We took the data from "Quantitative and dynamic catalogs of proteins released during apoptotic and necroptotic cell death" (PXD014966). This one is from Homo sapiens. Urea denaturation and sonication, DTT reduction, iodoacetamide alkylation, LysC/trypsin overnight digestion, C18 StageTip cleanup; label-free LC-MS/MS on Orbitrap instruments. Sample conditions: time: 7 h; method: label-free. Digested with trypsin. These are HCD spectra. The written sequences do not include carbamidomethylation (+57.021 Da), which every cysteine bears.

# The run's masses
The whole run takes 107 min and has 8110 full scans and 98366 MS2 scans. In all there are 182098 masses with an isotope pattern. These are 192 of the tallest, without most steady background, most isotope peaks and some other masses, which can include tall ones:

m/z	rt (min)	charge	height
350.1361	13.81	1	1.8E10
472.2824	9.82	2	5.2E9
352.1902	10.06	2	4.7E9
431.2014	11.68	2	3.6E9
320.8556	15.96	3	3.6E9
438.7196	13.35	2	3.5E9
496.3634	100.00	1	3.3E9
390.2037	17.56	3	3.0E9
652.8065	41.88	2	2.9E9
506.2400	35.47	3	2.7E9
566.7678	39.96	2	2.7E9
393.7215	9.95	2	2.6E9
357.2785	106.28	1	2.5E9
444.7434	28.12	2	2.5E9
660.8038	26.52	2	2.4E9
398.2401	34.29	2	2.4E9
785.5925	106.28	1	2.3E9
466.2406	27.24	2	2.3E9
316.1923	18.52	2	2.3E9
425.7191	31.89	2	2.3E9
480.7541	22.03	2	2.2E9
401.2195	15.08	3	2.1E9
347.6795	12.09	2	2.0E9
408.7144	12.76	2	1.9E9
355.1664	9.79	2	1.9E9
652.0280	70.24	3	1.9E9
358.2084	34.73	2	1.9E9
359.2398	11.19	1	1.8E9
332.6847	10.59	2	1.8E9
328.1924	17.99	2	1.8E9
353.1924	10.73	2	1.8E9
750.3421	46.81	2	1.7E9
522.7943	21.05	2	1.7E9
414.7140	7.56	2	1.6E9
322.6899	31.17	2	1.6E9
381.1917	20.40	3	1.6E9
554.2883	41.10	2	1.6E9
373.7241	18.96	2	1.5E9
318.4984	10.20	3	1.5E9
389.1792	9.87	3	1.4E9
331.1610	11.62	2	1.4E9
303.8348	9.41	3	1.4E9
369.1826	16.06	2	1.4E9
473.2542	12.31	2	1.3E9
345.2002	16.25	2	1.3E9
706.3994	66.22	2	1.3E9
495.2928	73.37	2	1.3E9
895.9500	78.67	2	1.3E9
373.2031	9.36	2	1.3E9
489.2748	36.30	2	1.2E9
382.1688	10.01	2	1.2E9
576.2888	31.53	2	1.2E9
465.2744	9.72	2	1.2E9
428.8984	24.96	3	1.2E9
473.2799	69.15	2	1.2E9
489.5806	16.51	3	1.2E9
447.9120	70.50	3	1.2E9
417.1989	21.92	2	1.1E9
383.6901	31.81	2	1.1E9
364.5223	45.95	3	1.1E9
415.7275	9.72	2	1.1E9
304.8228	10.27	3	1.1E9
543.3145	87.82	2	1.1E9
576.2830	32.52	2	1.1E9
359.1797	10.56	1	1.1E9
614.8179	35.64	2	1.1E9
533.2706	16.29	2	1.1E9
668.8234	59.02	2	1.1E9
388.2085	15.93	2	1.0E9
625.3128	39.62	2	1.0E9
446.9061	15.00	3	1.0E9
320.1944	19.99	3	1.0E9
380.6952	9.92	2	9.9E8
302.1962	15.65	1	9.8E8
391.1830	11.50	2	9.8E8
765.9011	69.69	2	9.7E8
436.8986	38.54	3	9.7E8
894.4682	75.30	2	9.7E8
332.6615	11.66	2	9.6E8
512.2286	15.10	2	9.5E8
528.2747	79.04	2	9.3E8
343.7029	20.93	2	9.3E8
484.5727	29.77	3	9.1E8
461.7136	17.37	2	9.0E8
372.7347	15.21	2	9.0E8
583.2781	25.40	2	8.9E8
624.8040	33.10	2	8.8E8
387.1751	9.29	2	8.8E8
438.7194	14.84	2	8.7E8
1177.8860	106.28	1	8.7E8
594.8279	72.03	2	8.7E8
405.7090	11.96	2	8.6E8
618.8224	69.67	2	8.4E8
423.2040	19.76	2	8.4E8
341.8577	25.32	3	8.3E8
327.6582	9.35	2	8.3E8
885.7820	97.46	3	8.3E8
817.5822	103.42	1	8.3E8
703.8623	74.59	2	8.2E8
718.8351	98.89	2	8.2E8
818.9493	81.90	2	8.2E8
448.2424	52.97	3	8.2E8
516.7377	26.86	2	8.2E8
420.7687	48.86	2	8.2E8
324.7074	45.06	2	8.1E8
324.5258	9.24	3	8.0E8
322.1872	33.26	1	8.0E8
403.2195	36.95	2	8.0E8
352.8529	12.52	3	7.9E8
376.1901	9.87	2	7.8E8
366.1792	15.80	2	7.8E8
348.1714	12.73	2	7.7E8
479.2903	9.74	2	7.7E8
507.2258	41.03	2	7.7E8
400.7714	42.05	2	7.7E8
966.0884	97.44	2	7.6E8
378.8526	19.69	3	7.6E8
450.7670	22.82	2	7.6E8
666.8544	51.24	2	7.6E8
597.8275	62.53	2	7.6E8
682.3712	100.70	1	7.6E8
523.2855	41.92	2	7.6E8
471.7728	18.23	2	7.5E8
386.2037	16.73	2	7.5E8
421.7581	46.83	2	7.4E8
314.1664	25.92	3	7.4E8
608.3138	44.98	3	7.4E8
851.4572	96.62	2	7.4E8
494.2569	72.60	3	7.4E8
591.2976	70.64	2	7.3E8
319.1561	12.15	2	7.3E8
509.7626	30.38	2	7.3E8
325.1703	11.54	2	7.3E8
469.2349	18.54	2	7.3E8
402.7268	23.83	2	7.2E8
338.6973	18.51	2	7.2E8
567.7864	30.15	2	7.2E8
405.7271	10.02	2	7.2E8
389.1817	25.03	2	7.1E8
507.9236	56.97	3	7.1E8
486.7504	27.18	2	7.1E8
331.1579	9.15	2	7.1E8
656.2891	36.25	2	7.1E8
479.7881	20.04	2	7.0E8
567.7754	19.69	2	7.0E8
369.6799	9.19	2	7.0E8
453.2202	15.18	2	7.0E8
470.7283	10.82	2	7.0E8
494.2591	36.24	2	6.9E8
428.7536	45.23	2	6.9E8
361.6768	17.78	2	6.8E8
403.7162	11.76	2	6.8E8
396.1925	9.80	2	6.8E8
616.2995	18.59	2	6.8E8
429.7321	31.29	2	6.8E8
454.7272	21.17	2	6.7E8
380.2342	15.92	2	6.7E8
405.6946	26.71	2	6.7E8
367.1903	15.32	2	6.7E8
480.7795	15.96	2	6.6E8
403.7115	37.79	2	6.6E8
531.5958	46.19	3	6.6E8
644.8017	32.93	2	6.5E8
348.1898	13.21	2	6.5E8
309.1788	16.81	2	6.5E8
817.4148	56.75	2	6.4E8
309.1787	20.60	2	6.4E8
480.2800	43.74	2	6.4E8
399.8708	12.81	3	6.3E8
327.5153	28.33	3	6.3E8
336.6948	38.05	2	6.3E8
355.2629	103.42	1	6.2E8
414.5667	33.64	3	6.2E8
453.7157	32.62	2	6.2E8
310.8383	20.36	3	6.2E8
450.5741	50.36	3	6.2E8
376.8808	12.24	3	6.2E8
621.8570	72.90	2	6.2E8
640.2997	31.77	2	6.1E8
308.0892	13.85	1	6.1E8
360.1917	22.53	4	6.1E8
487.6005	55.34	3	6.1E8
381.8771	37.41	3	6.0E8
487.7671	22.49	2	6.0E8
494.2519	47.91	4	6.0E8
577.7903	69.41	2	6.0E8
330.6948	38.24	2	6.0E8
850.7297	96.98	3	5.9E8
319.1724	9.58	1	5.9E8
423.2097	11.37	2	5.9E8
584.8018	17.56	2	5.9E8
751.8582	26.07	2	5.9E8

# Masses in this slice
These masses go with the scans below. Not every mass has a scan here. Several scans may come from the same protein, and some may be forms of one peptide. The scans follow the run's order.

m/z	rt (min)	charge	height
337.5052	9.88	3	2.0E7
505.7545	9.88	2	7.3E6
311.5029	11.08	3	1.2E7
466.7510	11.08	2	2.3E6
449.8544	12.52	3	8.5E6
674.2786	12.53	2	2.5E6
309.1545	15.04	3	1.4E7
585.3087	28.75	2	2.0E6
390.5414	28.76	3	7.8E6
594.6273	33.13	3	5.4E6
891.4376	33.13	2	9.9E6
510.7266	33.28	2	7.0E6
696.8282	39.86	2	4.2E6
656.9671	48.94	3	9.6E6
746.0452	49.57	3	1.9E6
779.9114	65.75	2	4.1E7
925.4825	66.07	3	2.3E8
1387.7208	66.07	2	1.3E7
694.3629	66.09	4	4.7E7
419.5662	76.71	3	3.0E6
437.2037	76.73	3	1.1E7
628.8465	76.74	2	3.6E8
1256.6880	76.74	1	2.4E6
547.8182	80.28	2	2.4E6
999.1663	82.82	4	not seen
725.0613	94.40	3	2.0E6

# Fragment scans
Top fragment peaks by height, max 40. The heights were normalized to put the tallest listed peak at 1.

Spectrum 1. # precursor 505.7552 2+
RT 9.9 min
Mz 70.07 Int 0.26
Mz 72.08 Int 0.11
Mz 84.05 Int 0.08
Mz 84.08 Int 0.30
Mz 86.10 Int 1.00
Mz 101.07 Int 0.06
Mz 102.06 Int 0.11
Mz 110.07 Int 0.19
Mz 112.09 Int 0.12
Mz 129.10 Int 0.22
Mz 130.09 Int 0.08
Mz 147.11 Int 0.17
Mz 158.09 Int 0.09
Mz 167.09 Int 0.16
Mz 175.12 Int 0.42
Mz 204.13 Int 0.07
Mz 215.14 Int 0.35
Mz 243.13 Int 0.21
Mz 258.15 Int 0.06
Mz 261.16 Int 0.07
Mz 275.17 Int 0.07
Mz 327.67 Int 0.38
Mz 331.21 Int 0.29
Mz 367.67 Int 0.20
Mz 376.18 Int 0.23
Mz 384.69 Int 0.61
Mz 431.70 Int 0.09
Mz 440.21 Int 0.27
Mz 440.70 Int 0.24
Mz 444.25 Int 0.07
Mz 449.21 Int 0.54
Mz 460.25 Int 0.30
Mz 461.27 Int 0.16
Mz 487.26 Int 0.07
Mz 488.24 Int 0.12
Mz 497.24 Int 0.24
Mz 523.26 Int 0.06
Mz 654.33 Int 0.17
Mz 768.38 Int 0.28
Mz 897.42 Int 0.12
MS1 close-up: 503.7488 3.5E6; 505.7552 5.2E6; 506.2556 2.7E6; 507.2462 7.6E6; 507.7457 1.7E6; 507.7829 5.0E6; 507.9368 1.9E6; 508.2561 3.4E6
Likeliest peptide: LENGHGLDR (secure)
Labelled peaks:
- 175.12: y1 +R
- 460.25: y4 +GLD
- 654.33: y6 +GH
- 327.67: y6^2
- 768.38: y7 +N
- 384.69: y7^2
- 897.42: y8 +E
- 449.21: y8^2
- 243.13: b2 +LE
- 158.09: y1-NH3
- 376.18: y7-NH3^2
- 440.21: y8-H2O^2
- 440.70: y8-NH3^2
- 215.14: a2
- 497.24: p-NH3^2
- 84.05: imm. E-H2O
- 86.10: imm. L/I
- 102.06: imm. E
- 110.07: imm. H
- 112.09: imm. R-NH3

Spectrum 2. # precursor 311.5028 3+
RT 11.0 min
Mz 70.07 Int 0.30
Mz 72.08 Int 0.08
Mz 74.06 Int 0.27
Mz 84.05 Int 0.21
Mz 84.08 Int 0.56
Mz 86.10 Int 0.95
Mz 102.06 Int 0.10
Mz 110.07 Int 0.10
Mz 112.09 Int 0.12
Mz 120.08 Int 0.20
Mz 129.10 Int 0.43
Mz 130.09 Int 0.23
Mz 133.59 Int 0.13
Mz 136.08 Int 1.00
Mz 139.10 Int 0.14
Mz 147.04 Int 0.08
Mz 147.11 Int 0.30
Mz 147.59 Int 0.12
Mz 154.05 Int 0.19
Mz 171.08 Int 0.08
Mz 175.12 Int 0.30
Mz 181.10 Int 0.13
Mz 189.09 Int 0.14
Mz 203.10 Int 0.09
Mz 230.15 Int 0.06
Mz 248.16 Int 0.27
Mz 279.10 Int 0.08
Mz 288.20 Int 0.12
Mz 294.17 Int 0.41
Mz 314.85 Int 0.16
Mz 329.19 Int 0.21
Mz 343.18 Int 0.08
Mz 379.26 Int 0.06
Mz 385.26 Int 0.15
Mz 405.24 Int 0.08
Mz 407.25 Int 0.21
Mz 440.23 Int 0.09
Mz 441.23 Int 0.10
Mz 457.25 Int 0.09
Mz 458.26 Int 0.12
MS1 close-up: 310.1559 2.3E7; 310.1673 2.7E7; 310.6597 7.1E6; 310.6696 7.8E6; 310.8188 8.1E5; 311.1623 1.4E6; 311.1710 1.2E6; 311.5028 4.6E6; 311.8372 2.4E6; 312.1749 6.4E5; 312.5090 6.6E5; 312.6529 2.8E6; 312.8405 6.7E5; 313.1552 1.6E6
Likeliest peptide: RHIYDTK (probable)
Labelled peaks:
- 147.11: y1 +K
- 74.06: y1^2
- 248.16: y2 +T
- 294.17: b2 +RH
- 147.59: b2^2
- 407.25: b3 +I
- 343.18: b5^2 +YD
- 129.10: y1-H2O
- 130.09: y1-NH3
- 230.15: y2-H2O
- 379.26: a3
- 279.10: int YD
- 84.08: imm. K-NH3
- 86.10: imm. L/I
- 110.07: imm. H
- 112.09: imm. R-NH3
- 136.08: imm. Y

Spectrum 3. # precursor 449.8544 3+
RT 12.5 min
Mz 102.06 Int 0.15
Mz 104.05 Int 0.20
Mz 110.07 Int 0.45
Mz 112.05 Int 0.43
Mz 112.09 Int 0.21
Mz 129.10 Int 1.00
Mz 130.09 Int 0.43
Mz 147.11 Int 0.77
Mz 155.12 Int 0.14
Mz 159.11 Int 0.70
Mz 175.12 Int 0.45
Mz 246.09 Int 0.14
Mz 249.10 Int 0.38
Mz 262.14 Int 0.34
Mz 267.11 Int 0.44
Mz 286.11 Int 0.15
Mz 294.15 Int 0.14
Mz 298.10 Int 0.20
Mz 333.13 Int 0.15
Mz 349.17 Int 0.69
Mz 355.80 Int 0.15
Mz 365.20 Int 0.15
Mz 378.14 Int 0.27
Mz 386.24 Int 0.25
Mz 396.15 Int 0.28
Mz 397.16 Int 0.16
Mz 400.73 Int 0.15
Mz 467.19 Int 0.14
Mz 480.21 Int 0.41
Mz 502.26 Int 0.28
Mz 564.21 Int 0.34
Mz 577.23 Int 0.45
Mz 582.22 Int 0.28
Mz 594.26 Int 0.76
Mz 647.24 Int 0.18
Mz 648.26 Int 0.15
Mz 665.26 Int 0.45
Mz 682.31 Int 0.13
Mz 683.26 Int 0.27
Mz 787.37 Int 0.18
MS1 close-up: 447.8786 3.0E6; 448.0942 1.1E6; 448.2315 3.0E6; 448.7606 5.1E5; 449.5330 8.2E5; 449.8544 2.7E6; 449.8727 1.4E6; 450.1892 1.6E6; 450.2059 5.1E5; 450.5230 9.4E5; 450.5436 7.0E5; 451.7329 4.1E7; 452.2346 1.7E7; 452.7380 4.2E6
Likeliest peptide: EHEADTANMSDK (secure)
Labelled peaks:
- 147.11: y1 +K
- 262.14: y2 +D
- 349.17: y3 +S
- 480.21: y4 +M
- 594.26: y5 +N
- 267.11: b2 +EH
- 396.15: b3 +E
- 467.19: b4 +A
- 582.22: b5 +D
- 683.26: b6 +T
- 129.10: y1-H2O
- 130.09: y1-NH3
- 577.23: y5-NH3
- 648.26: y6-NH3
- 249.10: b2-H2O
- 378.14: b3-H2O
- 564.21: b5-H2O
- 665.26: b6-H2O
- 333.13: b6-H2O^2
- 102.06: a1
- 246.09: int NM
- 104.05: imm. M
- 110.07: imm. H

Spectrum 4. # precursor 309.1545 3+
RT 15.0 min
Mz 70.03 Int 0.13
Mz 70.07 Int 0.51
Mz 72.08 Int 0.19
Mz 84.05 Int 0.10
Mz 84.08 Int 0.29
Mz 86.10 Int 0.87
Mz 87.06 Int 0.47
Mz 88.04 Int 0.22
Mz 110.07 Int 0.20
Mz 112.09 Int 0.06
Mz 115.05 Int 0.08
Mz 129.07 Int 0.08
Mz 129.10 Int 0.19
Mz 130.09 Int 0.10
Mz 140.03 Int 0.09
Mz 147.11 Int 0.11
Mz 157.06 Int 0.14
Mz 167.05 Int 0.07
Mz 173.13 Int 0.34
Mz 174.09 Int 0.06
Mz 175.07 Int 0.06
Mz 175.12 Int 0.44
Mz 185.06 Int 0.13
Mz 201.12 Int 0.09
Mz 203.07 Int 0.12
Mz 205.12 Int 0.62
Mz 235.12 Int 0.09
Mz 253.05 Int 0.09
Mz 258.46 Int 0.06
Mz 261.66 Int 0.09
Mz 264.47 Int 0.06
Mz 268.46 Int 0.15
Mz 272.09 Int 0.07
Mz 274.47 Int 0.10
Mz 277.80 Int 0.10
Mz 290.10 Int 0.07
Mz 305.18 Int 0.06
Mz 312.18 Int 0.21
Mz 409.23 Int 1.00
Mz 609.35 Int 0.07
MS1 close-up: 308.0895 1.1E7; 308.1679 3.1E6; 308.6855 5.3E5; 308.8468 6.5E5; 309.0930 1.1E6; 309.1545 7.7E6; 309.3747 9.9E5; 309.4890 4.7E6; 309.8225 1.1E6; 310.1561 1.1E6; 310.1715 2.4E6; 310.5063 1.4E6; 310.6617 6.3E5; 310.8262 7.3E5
Likeliest peptide: NSDSLPHR (secure)
Labelled peaks:
- 175.12: y1 +R
- 312.18: y2 +H
- 409.23: y3 +P
- 205.12: y3^2
- 261.66: y4^2 +L
- 609.35: y5 +S
- 305.18: y5^2
- 185.06: b2-NH3
- 87.06: a1
- 174.09: a2
- 173.13: int SL-CO
- 175.07: int SD-CO
- 201.12: int SL
- 203.07: int SD
- 235.12: int PH
- 272.09: int SDS-H2O
- 290.10: int SDS
- 70.07: imm. P
- 86.10: imm. L/I
- 88.04: imm. D
- 110.07: imm. H
- 112.09: imm. R-NH3

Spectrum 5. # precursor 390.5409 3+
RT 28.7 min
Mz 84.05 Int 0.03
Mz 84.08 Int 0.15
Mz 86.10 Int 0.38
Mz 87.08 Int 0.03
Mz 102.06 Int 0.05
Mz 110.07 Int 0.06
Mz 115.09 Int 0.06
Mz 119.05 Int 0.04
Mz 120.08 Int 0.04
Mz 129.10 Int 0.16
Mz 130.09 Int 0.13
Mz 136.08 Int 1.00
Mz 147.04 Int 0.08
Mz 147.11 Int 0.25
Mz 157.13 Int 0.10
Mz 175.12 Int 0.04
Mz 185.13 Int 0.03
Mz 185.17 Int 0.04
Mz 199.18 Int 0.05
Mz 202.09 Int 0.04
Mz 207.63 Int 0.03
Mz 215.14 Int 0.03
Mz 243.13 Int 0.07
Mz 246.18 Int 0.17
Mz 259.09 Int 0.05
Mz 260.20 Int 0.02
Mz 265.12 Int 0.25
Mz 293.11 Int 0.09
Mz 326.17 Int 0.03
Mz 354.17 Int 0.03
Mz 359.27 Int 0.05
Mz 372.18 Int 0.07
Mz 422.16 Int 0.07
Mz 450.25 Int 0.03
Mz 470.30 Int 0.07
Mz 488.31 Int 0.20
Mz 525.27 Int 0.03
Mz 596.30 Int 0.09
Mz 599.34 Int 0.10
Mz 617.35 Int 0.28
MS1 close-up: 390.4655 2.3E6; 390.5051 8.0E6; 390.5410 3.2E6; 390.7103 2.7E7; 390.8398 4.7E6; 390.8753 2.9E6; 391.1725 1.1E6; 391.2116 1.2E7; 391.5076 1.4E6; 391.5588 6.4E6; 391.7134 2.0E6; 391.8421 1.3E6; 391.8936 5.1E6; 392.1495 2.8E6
Likeliest peptide: AAQHGVCSVLK (probable)
Labelled peaks:
- 147.11: y1 +K
- 260.20: y2 +L
- 359.27: y3 +V
- 450.25: y8^2
- 129.10: y1-H2O
- 130.09: y1-NH3
- 215.14: y4-NH3^2
- 115.09: a2
- 84.05: imm. Q-NH3
- 84.08: imm. K-NH3
- 86.10: imm. L/I
- 110.07: imm. H

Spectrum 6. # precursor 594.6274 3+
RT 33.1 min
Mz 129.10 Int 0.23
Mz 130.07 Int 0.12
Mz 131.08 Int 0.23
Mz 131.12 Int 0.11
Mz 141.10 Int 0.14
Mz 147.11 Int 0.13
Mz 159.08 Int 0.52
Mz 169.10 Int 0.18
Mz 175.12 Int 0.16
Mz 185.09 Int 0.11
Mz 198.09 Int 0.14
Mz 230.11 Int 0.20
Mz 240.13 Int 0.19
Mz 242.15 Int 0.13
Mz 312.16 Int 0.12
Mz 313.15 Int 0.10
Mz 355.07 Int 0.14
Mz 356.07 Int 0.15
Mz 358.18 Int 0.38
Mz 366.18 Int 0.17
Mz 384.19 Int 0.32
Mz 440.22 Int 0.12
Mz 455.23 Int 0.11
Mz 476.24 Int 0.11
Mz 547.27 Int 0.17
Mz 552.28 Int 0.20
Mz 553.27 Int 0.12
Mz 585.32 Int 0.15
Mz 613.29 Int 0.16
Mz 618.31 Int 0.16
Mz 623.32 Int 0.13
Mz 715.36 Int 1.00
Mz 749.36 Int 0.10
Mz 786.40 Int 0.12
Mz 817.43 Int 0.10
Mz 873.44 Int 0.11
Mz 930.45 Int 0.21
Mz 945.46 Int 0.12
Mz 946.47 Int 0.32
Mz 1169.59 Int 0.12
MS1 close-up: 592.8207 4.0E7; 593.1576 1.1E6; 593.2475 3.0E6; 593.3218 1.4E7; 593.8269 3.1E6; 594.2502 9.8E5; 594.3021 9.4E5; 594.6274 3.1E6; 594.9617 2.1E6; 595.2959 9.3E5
Likeliest peptide: SAAPGSAAPAAGSAPAAAEEK (secure)
Labelled peaks:
- 147.11: y1 +K
- 476.24: y4 +AEE
- 547.27: y5 +A
- 618.31: y6 +A
- 715.36: y7 +P
- 358.18: y7^2
- 786.40: y8 +A
- 873.44: y9 +S
- 930.45: y10 +G
- 1169.59: y13 +PAA
- 159.08: b2 +SA
- 230.11: b3 +A
- 384.19: b5 +PG
- 613.29: b8 +SAA
- 129.10: y1-H2O
- 366.18: b5-H2O
- 131.08: a2
- 141.10: int AP-CO
- 169.10: int AP
- 240.13: int AAP
- 313.15: int APGS
- 440.22: int PAAAE
- 455.23: int PAAGSA

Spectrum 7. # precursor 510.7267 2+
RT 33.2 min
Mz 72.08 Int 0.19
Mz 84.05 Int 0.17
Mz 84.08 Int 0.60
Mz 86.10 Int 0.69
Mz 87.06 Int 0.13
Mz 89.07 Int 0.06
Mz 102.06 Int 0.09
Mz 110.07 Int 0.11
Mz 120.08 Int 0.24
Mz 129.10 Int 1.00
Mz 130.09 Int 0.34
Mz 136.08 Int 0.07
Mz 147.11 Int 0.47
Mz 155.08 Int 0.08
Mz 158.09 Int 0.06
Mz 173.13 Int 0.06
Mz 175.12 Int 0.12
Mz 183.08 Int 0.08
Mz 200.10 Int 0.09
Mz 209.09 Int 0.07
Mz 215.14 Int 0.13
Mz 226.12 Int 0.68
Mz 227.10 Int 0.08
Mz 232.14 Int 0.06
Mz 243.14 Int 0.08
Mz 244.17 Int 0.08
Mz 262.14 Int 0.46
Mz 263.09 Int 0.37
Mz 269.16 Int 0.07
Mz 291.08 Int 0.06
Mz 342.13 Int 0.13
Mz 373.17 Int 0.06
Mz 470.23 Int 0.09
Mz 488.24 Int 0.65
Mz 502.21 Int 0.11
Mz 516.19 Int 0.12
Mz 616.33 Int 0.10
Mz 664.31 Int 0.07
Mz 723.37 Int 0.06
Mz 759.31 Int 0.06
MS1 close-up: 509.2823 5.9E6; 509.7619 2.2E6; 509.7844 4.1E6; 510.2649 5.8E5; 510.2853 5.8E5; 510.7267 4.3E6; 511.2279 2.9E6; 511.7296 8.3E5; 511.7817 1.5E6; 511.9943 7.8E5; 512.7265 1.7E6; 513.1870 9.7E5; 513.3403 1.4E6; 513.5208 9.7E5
Likeliest peptide: no reliable match

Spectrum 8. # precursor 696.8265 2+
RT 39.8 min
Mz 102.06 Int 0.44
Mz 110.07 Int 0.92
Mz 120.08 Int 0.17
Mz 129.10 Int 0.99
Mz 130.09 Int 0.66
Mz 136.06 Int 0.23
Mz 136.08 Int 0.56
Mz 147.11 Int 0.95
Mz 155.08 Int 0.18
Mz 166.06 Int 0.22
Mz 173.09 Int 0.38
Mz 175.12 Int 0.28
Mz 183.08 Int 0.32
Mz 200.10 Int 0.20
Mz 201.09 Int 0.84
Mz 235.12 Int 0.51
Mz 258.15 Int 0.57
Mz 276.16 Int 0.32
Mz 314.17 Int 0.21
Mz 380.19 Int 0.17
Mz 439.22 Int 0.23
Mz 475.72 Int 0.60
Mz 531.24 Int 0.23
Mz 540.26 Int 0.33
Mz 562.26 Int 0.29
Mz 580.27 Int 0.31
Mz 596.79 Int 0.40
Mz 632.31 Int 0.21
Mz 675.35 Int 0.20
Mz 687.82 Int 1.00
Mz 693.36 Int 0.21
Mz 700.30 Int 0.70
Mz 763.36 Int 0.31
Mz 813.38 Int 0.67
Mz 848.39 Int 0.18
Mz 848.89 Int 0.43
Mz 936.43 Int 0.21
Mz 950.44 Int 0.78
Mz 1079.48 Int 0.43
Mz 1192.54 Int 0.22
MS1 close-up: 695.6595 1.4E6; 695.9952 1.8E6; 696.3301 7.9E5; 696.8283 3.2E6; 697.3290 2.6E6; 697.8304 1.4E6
Likeliest peptide: EALEHLCTYEK (secure)
Labelled peaks:
- 147.11: y1 +K
- 276.16: y2 +E
- 439.22: y3 +Y
- 700.30: y5 +CT
- 813.38: y6 +L
- 950.44: y7 +H
- 475.72: y7^2
- 1079.48: y8 +E
- 596.79: y9^2 +L
- 632.31: y10^2 +A
- 201.09: b2 +EA
- 314.17: b3 +L
- 580.27: b5 +EH
- 693.36: b6 +L
- 129.10: y1-H2O
- 130.09: y1-NH3
- 258.15: y2-H2O
- 531.24: y8-H2O^2
- 183.08: b2-H2O
- 562.26: b5-H2O
- 675.35: b6-H2O
- 936.43: b8-H2O
- 102.06: a1
- 173.09: a2
- 687.82: p-H2O^2
- 380.19: int LEH
- 110.07: imm. H
- 136.08: imm. Y

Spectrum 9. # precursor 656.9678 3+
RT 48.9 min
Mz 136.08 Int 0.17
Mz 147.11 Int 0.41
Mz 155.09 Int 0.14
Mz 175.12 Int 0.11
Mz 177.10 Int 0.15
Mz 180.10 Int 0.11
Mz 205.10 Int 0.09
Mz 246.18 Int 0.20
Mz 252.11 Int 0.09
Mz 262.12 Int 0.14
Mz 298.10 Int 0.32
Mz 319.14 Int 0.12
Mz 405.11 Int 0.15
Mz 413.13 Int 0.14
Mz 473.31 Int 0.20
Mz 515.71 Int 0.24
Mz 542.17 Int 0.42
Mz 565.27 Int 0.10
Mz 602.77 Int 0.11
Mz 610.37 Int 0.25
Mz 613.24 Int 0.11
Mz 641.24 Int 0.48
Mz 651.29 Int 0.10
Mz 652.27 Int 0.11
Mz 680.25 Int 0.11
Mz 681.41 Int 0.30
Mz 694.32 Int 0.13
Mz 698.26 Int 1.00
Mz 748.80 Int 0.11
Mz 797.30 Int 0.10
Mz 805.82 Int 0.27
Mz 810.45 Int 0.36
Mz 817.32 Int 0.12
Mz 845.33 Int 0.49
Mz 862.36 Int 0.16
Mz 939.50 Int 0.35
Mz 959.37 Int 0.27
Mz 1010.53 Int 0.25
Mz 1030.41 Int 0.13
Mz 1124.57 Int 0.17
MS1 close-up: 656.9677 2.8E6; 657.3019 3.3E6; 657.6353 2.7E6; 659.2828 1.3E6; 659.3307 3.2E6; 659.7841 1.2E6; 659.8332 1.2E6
Likeliest peptide: HCDEVGFNAEEAHNIVK (secure)
Labelled peaks:
- 147.11: y1 +K
- 246.18: y2 +V
- 473.31: y4 +NI
- 610.37: y5 +H
- 681.41: y6 +A
- 810.45: y7 +E
- 939.50: y8 +E
- 1010.53: y9 +A
- 1124.57: y10 +N
- 298.10: b2 +HC
- 413.13: b3 +D
- 542.17: b4 +E
- 641.24: b5 +V
- 698.26: b6 +G
- 845.33: b7 +F
- 959.37: b8 +N
- 1030.41: b9 +A
- 515.71: b9^2
- 748.80: b13^2
- 805.82: b14^2 +N
- 862.36: b15^2 +I
- 680.25: b6-H2O
- 797.30: b14-NH3^2
- 613.24: a5
- 651.29: p-NH3^3
- 177.10: int GF-CO
- 205.10: int GF
- 252.11: int HN
- 262.12: int FN
- 319.14: int GFN
- 405.11: int CDE

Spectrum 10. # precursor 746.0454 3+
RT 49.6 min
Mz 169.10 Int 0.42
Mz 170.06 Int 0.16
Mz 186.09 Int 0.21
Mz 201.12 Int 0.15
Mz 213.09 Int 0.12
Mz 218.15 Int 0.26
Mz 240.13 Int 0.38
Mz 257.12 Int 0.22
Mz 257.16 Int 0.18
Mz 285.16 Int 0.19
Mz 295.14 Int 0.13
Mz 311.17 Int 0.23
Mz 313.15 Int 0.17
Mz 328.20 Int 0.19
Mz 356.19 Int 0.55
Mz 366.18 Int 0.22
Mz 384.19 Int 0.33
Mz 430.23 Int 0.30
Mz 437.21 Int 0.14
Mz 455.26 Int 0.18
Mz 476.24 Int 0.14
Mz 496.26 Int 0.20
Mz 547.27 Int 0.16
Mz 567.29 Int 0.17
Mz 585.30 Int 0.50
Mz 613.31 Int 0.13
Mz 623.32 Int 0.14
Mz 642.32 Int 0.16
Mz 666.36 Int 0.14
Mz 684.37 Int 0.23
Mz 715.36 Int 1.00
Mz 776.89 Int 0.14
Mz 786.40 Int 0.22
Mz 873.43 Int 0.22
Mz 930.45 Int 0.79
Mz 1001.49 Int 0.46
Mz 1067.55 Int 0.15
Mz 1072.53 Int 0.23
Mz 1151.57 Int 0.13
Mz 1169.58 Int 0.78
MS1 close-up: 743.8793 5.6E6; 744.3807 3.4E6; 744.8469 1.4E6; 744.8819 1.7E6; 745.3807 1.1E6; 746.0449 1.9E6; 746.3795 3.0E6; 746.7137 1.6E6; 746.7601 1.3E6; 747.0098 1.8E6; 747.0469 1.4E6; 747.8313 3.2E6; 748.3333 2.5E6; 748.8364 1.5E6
Relative to scan 6, the neutral mass is about 454.25 Da heavier. Shared peaks include that scan's y4, y5, y7, y8, y9, y10 and y13. Shifted by that mass: that scan's b3 to 684.37 (b9 here), b8 to 1067.55 (b14 here).
Likeliest peptide: GGAVAVSAAPGSAAPAAGSAPAAAEEK (secure)
Labelled peaks:
- 476.24: y4
- 547.27: y5 +A
- 715.36: y7 +PA
- 786.40: y8 +A
- 873.43: y9 +S
- 930.45: y10 +G
- 1001.49: y11 +A
- 1072.53: y12 +A
- 1169.58: y13 +P
- 585.30: y13^2
- 776.89: y18^2
- 186.09: b3 +GGA
- 285.16: b4 +V
- 356.19: b5 +A
- 455.26: b6 +V
- 684.37: b9 +SAA
- 1067.55: b14
- 1151.57: y13-H2O
- 666.36: b9-H2O
- 257.16: a4
- 328.20: a5
- 169.10: int AP
- 240.13: int AAP
- 311.17: int AAPA
- 313.15: int APGS
- 384.19: int PGSAA

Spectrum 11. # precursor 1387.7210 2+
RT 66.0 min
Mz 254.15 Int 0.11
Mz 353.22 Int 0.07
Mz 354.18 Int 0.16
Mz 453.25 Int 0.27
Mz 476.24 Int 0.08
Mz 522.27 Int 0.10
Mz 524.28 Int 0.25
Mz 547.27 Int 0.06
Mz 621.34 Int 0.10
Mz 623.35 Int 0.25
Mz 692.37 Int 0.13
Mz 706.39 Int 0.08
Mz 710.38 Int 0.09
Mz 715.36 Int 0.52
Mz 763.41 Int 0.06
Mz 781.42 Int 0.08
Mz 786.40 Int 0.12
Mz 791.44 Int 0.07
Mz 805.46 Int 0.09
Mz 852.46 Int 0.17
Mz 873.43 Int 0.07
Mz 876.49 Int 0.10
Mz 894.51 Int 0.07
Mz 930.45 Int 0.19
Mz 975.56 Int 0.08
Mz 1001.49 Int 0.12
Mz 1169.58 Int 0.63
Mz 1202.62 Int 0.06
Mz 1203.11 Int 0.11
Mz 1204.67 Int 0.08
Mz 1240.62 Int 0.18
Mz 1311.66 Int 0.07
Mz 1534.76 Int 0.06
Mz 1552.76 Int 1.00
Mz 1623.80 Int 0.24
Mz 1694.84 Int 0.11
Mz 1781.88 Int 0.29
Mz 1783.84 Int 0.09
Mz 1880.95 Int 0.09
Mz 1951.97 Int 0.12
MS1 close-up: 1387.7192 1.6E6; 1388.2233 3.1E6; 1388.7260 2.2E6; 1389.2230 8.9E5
Relative to scan 10, the neutral mass is about 538.31 Da heavier. Shared peaks include scan 10's y4, y5, y7, y8, y9, y10, y11 and y13. Shifted by that mass: that scan's b5 to 894.51 (b11 here).
Likeliest peptide: LASVPAGGAVAVSAAPGSAAPAAGSAPAAAEEK (secure)
Labelled peaks:
- 476.24: y4
- 547.27: y5 +A
- 715.36: y7 +PA
- 786.40: y8 +A
- 873.43: y9 +S
- 930.45: y10 +G
- 1001.49: y11 +A
- 1169.58: y13 +PA
- 1240.62: y14 +A
- 1311.66: y15 +A
- 1552.76: y18 +PGS
- 1623.80: y19 +A
- 1694.84: y20 +A
- 1781.88: y21 +S
- 1880.95: y22 +V
- 1951.97: y23 +A
- 1202.62: y29^2
- 894.51: b11
- 1534.76: y18-H2O
- 254.15: b3-H2O
- 353.22: b4-H2O
- 706.39: b9-H2O
- 805.46: b10-H2O
- 876.49: b11-H2O
- 975.56: b12-H2O
- 1204.67: b15-H2O
- 354.18: int PAGGA
- 453.25: int PAGGAV
- 1203.11: y29^2 isotope

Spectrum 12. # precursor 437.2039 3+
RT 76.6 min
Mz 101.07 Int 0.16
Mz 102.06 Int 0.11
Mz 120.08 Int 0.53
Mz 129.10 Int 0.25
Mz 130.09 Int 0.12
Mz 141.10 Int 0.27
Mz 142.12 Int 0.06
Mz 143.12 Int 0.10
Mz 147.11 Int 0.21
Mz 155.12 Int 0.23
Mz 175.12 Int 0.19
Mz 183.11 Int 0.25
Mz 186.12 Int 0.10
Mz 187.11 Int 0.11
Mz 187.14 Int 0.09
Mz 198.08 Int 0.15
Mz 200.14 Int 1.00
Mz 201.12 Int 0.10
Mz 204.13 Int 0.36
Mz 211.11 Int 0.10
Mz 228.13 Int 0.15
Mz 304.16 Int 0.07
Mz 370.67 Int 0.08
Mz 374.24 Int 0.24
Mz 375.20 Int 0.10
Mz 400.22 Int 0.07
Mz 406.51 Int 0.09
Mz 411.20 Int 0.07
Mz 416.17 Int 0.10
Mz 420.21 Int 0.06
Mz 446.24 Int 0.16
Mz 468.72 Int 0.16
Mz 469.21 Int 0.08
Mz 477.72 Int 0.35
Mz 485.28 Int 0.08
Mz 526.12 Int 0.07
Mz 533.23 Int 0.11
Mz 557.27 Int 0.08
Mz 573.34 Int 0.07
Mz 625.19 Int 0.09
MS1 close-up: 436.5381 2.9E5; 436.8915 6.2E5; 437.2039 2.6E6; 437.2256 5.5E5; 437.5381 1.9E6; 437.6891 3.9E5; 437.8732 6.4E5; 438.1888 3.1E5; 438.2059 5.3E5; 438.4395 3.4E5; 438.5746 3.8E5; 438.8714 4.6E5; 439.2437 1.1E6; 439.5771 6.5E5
Likeliest peptide: NIEDVIAQGIGK, carrying an iron(III) ion in place of three protons (+52.911 Da) at an undetermined site (uncertain)
Labelled peaks:
- 147.11: y1 +K
- 204.13: y2 +G
- 374.24: y4 +GI
- 573.34: y6 +AQ
- 228.13: b2 +NI
- 129.10: y1-H2O
- 130.09: y1-NH3
- 186.12: y2-H2O
- 187.11: y2-NH3
- 485.28: y5-NH3
- 211.11: b2-NH3
- 200.14: a2
- 101.07: imm. Q
- 102.06: imm. E

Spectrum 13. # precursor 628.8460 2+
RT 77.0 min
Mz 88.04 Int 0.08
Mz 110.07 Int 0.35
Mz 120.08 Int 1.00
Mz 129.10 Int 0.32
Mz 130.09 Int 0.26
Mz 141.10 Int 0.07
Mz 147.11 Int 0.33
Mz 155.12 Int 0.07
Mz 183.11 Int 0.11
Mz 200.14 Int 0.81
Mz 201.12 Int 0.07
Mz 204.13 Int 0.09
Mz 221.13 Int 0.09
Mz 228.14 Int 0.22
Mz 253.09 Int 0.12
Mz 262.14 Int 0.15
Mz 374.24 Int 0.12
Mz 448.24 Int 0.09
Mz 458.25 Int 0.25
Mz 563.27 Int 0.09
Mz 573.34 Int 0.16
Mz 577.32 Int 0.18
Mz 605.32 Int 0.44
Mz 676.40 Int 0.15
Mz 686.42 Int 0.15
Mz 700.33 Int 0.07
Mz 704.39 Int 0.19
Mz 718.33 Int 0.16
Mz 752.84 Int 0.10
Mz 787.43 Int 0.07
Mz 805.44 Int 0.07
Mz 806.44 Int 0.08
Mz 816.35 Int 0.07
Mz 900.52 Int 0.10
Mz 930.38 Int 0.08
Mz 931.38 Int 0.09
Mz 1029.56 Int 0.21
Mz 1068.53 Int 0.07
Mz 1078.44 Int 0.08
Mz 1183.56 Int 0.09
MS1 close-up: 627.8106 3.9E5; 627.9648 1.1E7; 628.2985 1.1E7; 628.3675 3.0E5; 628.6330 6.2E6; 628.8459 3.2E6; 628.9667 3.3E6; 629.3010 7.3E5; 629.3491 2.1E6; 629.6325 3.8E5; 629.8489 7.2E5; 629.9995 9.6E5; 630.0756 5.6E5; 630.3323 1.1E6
Likeliest peptide: NIEDVIAQGIGK (secure)
Labelled peaks:
- 147.11: y1 +K
- 204.13: y2 +G
- 374.24: y4 +GI
- 573.34: y6 +AQ
- 686.42: y7 +I
- 900.52: y9 +DV
- 1029.56: y10 +E
- 228.14: b2 +NI
- 129.10: y1-H2O
- 130.09: y1-NH3
- 200.14: a2
- 88.04: imm. D

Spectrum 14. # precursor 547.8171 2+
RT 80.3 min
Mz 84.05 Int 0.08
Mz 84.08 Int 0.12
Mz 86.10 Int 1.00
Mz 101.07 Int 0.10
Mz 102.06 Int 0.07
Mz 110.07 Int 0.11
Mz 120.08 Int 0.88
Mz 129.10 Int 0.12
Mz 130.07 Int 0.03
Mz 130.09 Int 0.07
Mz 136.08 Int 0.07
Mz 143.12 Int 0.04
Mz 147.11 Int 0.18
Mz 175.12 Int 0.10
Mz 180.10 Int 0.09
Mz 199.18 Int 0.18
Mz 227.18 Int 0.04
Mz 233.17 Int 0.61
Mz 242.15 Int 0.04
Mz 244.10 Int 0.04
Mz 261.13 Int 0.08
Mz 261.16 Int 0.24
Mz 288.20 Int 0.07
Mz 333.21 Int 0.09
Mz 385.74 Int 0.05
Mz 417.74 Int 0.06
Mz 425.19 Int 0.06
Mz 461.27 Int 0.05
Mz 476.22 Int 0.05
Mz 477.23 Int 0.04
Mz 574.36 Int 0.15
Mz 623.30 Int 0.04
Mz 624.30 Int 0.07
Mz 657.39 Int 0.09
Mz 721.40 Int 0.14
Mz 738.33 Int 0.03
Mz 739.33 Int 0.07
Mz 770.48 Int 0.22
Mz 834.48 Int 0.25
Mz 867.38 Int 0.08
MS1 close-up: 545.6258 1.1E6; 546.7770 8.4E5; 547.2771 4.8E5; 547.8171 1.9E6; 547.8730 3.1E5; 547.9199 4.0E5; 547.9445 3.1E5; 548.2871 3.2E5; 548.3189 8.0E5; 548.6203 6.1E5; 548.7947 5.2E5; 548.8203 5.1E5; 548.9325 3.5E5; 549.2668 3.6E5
Likeliest peptide: FLLM(ox)LQSVK (secure)
Labelled peaks:
- 147.11: y1 +K
- 333.21: y3 +SV
- 461.27: y4 +Q
- 574.36: y5 +L
- 721.40: y6 +M(ox)
- 834.48: y7 +L
- 417.74: y7^2
- 261.16: b2 +FL
- 129.10: y1-H2O
- 130.09: y1-NH3
- 657.39: y6-CH4SO
- 770.48: y7-CH4SO
- 385.74: y7-CH4SO^2
- 233.17: a2
- 199.18: int LL-CO
- 227.18: int LL
- 242.15: int LQ
- 261.13: int LM(ox)
- 84.05: imm. Q-NH3
- 84.08: imm. K-NH3
- 86.10: imm. L/I
- 101.07: imm. Q
- 120.08: imm. F

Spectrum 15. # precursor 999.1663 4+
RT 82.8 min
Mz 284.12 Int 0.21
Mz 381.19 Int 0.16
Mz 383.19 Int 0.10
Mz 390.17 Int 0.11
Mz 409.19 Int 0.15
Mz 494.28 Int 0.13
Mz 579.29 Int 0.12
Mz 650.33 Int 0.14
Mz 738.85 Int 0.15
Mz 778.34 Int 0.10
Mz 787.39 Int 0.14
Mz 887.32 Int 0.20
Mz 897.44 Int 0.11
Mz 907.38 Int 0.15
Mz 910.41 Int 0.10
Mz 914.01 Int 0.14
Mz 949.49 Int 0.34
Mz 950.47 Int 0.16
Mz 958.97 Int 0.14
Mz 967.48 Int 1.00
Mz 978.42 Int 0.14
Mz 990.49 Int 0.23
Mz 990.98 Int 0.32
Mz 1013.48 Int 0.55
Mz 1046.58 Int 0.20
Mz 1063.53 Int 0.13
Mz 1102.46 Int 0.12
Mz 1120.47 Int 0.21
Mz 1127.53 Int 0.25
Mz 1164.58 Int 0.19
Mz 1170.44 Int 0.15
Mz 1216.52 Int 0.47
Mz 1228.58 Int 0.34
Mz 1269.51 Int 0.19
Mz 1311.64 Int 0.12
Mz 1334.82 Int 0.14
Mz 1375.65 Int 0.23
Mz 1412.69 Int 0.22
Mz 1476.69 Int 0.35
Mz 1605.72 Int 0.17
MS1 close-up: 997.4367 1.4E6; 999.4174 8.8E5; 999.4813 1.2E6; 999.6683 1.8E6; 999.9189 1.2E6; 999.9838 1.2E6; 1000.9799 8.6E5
Likeliest peptide: YCPQGTVADGAPSGTGDCPDPGEVPEYPPYYQEEAGY (uncertain)
Labelled peaks:
- 1216.52: y10
- 1120.47: b11
- 1102.46: b11-H2O
Likely interfering peptide: GFGFITFTNPEHASVAM(ox)R [z=2] - b4 409.19, y5 579.29, y6 650.33, y7 787.39, y9 1013.48, y10 1127.53, y11 1228.58, y12 1375.65, y13 1476.69

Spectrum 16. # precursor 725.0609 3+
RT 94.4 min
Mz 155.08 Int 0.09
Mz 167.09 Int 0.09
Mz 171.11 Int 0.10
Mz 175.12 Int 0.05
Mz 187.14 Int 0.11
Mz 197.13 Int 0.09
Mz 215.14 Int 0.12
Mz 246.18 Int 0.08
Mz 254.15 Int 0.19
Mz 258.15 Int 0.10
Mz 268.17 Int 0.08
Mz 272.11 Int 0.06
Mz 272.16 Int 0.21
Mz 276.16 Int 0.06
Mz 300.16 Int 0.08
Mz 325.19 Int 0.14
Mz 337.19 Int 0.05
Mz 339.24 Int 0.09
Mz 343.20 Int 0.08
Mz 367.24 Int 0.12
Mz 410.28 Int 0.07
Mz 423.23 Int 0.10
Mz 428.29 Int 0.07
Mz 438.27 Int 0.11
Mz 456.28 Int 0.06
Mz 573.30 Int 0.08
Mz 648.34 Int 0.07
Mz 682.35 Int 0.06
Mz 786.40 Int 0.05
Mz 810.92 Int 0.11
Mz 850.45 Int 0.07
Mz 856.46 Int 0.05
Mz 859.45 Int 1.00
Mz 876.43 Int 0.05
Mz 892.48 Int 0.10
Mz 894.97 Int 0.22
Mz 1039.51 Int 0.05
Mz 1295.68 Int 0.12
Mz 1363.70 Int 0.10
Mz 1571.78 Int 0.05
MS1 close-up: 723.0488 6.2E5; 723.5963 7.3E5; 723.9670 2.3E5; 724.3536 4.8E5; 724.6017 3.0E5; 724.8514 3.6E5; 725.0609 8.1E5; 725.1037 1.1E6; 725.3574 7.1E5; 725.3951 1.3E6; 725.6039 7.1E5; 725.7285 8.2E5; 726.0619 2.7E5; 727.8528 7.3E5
Likeliest peptide: GLTLAPGLSPARPLFGSDFEK (probable)
Labelled peaks:
- 276.16: y2 +EK
- 423.23: y3 +F
- 1039.51: y9
- 1363.70: y12 +PAR
- 682.35: y12^2
- 810.92: y15^2 +GLS
- 859.45: y16^2 +P
- 894.97: y17^2 +A
- 171.11: b2 +GL
- 272.16: b3 +T
- 456.28: b5 +LA
- 258.15: y2-H2O
- 850.45: y16-H2O^2
- 254.15: b3-H2O
- 367.24: b4-H2O
- 438.27: b5-H2O
- 428.29: a5
- 155.08: int PG
- 187.14: int LT-CO
- 197.13: int LT-H2O
- 215.14: int LT
- 268.17: int PGL

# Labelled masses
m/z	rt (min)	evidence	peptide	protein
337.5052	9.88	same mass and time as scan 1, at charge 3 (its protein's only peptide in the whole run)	LENGHGLDR	PCLO (rests on one peptide)
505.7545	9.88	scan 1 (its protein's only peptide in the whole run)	LENGHGLDR	PCLO (rests on one peptide)
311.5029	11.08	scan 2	RHIYDTK	CNN2
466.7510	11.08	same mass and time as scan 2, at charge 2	RHIYDTK	CNN2
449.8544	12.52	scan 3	EHEADTANMSDK	NAA15
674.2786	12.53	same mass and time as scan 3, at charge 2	EHEADTANMSDK	NAA15
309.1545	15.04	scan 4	NSDSLPHR	NAA15
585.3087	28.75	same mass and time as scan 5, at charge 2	AAQHGVCSVLK	RRP12
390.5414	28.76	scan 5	AAQHGVCSVLK	RRP12
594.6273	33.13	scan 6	SAAPGSAAPAAGSAPAAAEEK	RPLP2
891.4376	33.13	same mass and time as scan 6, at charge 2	SAAPGSAAPAAGSAPAAAEEK	RPLP2
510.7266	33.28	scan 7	unlabelled	-
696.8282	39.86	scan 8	EALEHLCTYEK	NAA15
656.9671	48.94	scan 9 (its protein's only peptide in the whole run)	HCDEVGFNAEEAHNIVK	DYNLT3 (rests on one peptide)
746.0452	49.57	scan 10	GGAVAVSAAPGSAAPAAGSAPAAAEEK	RPLP2
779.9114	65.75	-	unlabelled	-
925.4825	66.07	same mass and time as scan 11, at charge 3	LASVPAGGAVAVSAAPGSAAPAAGSAPAAAEEK	RPLP2
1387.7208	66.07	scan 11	LASVPAGGAVAVSAAPGSAAPAAGSAPAAAEEK	RPLP2
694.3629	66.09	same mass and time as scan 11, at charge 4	LASVPAGGAVAVSAAPGSAAPAAGSAPAAAEEK	RPLP2
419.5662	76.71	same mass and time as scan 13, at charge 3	NIEDVIAQGIGK	RPLP2
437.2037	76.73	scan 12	NIEDVIAQGIGK + an iron(III) ion in place of three protons (+52.911 Da) (site open) (only a guess)	RPLP2, if the peptide is right
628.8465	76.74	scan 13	NIEDVIAQGIGK	RPLP2
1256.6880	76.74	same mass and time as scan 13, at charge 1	NIEDVIAQGIGK	RPLP2
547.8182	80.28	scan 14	FLLM(ox)LQSVK	NAA15 (or a close relative)
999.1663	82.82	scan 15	YCPQGTVADGAPSGTGDCPDPGEVPEYPPYYQEEAGY (uncertain)	CNN2, if the peptide is right
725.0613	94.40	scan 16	GLTLAPGLSPARPLFGSDFEK	IRF2BP1

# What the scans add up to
- Scans 3, 4, 8 and 14: 4 peptides of N-alpha-acetyltransferase 15, NatA auxiliary subunit (NAA15, Q9BXJ9). These scans cover residues 208-218, 579-590, 688-696 and 758-765 of its 866 residues. 1 of the peptides could also come from a close relative.
- Scans 6, 10, 11 and 13: 4 peptides of Large ribosomal subunit protein P2 (RPLP2, P05387). These scans cover residues 50-94 of its 115 residues. Scan 12 may belong here too.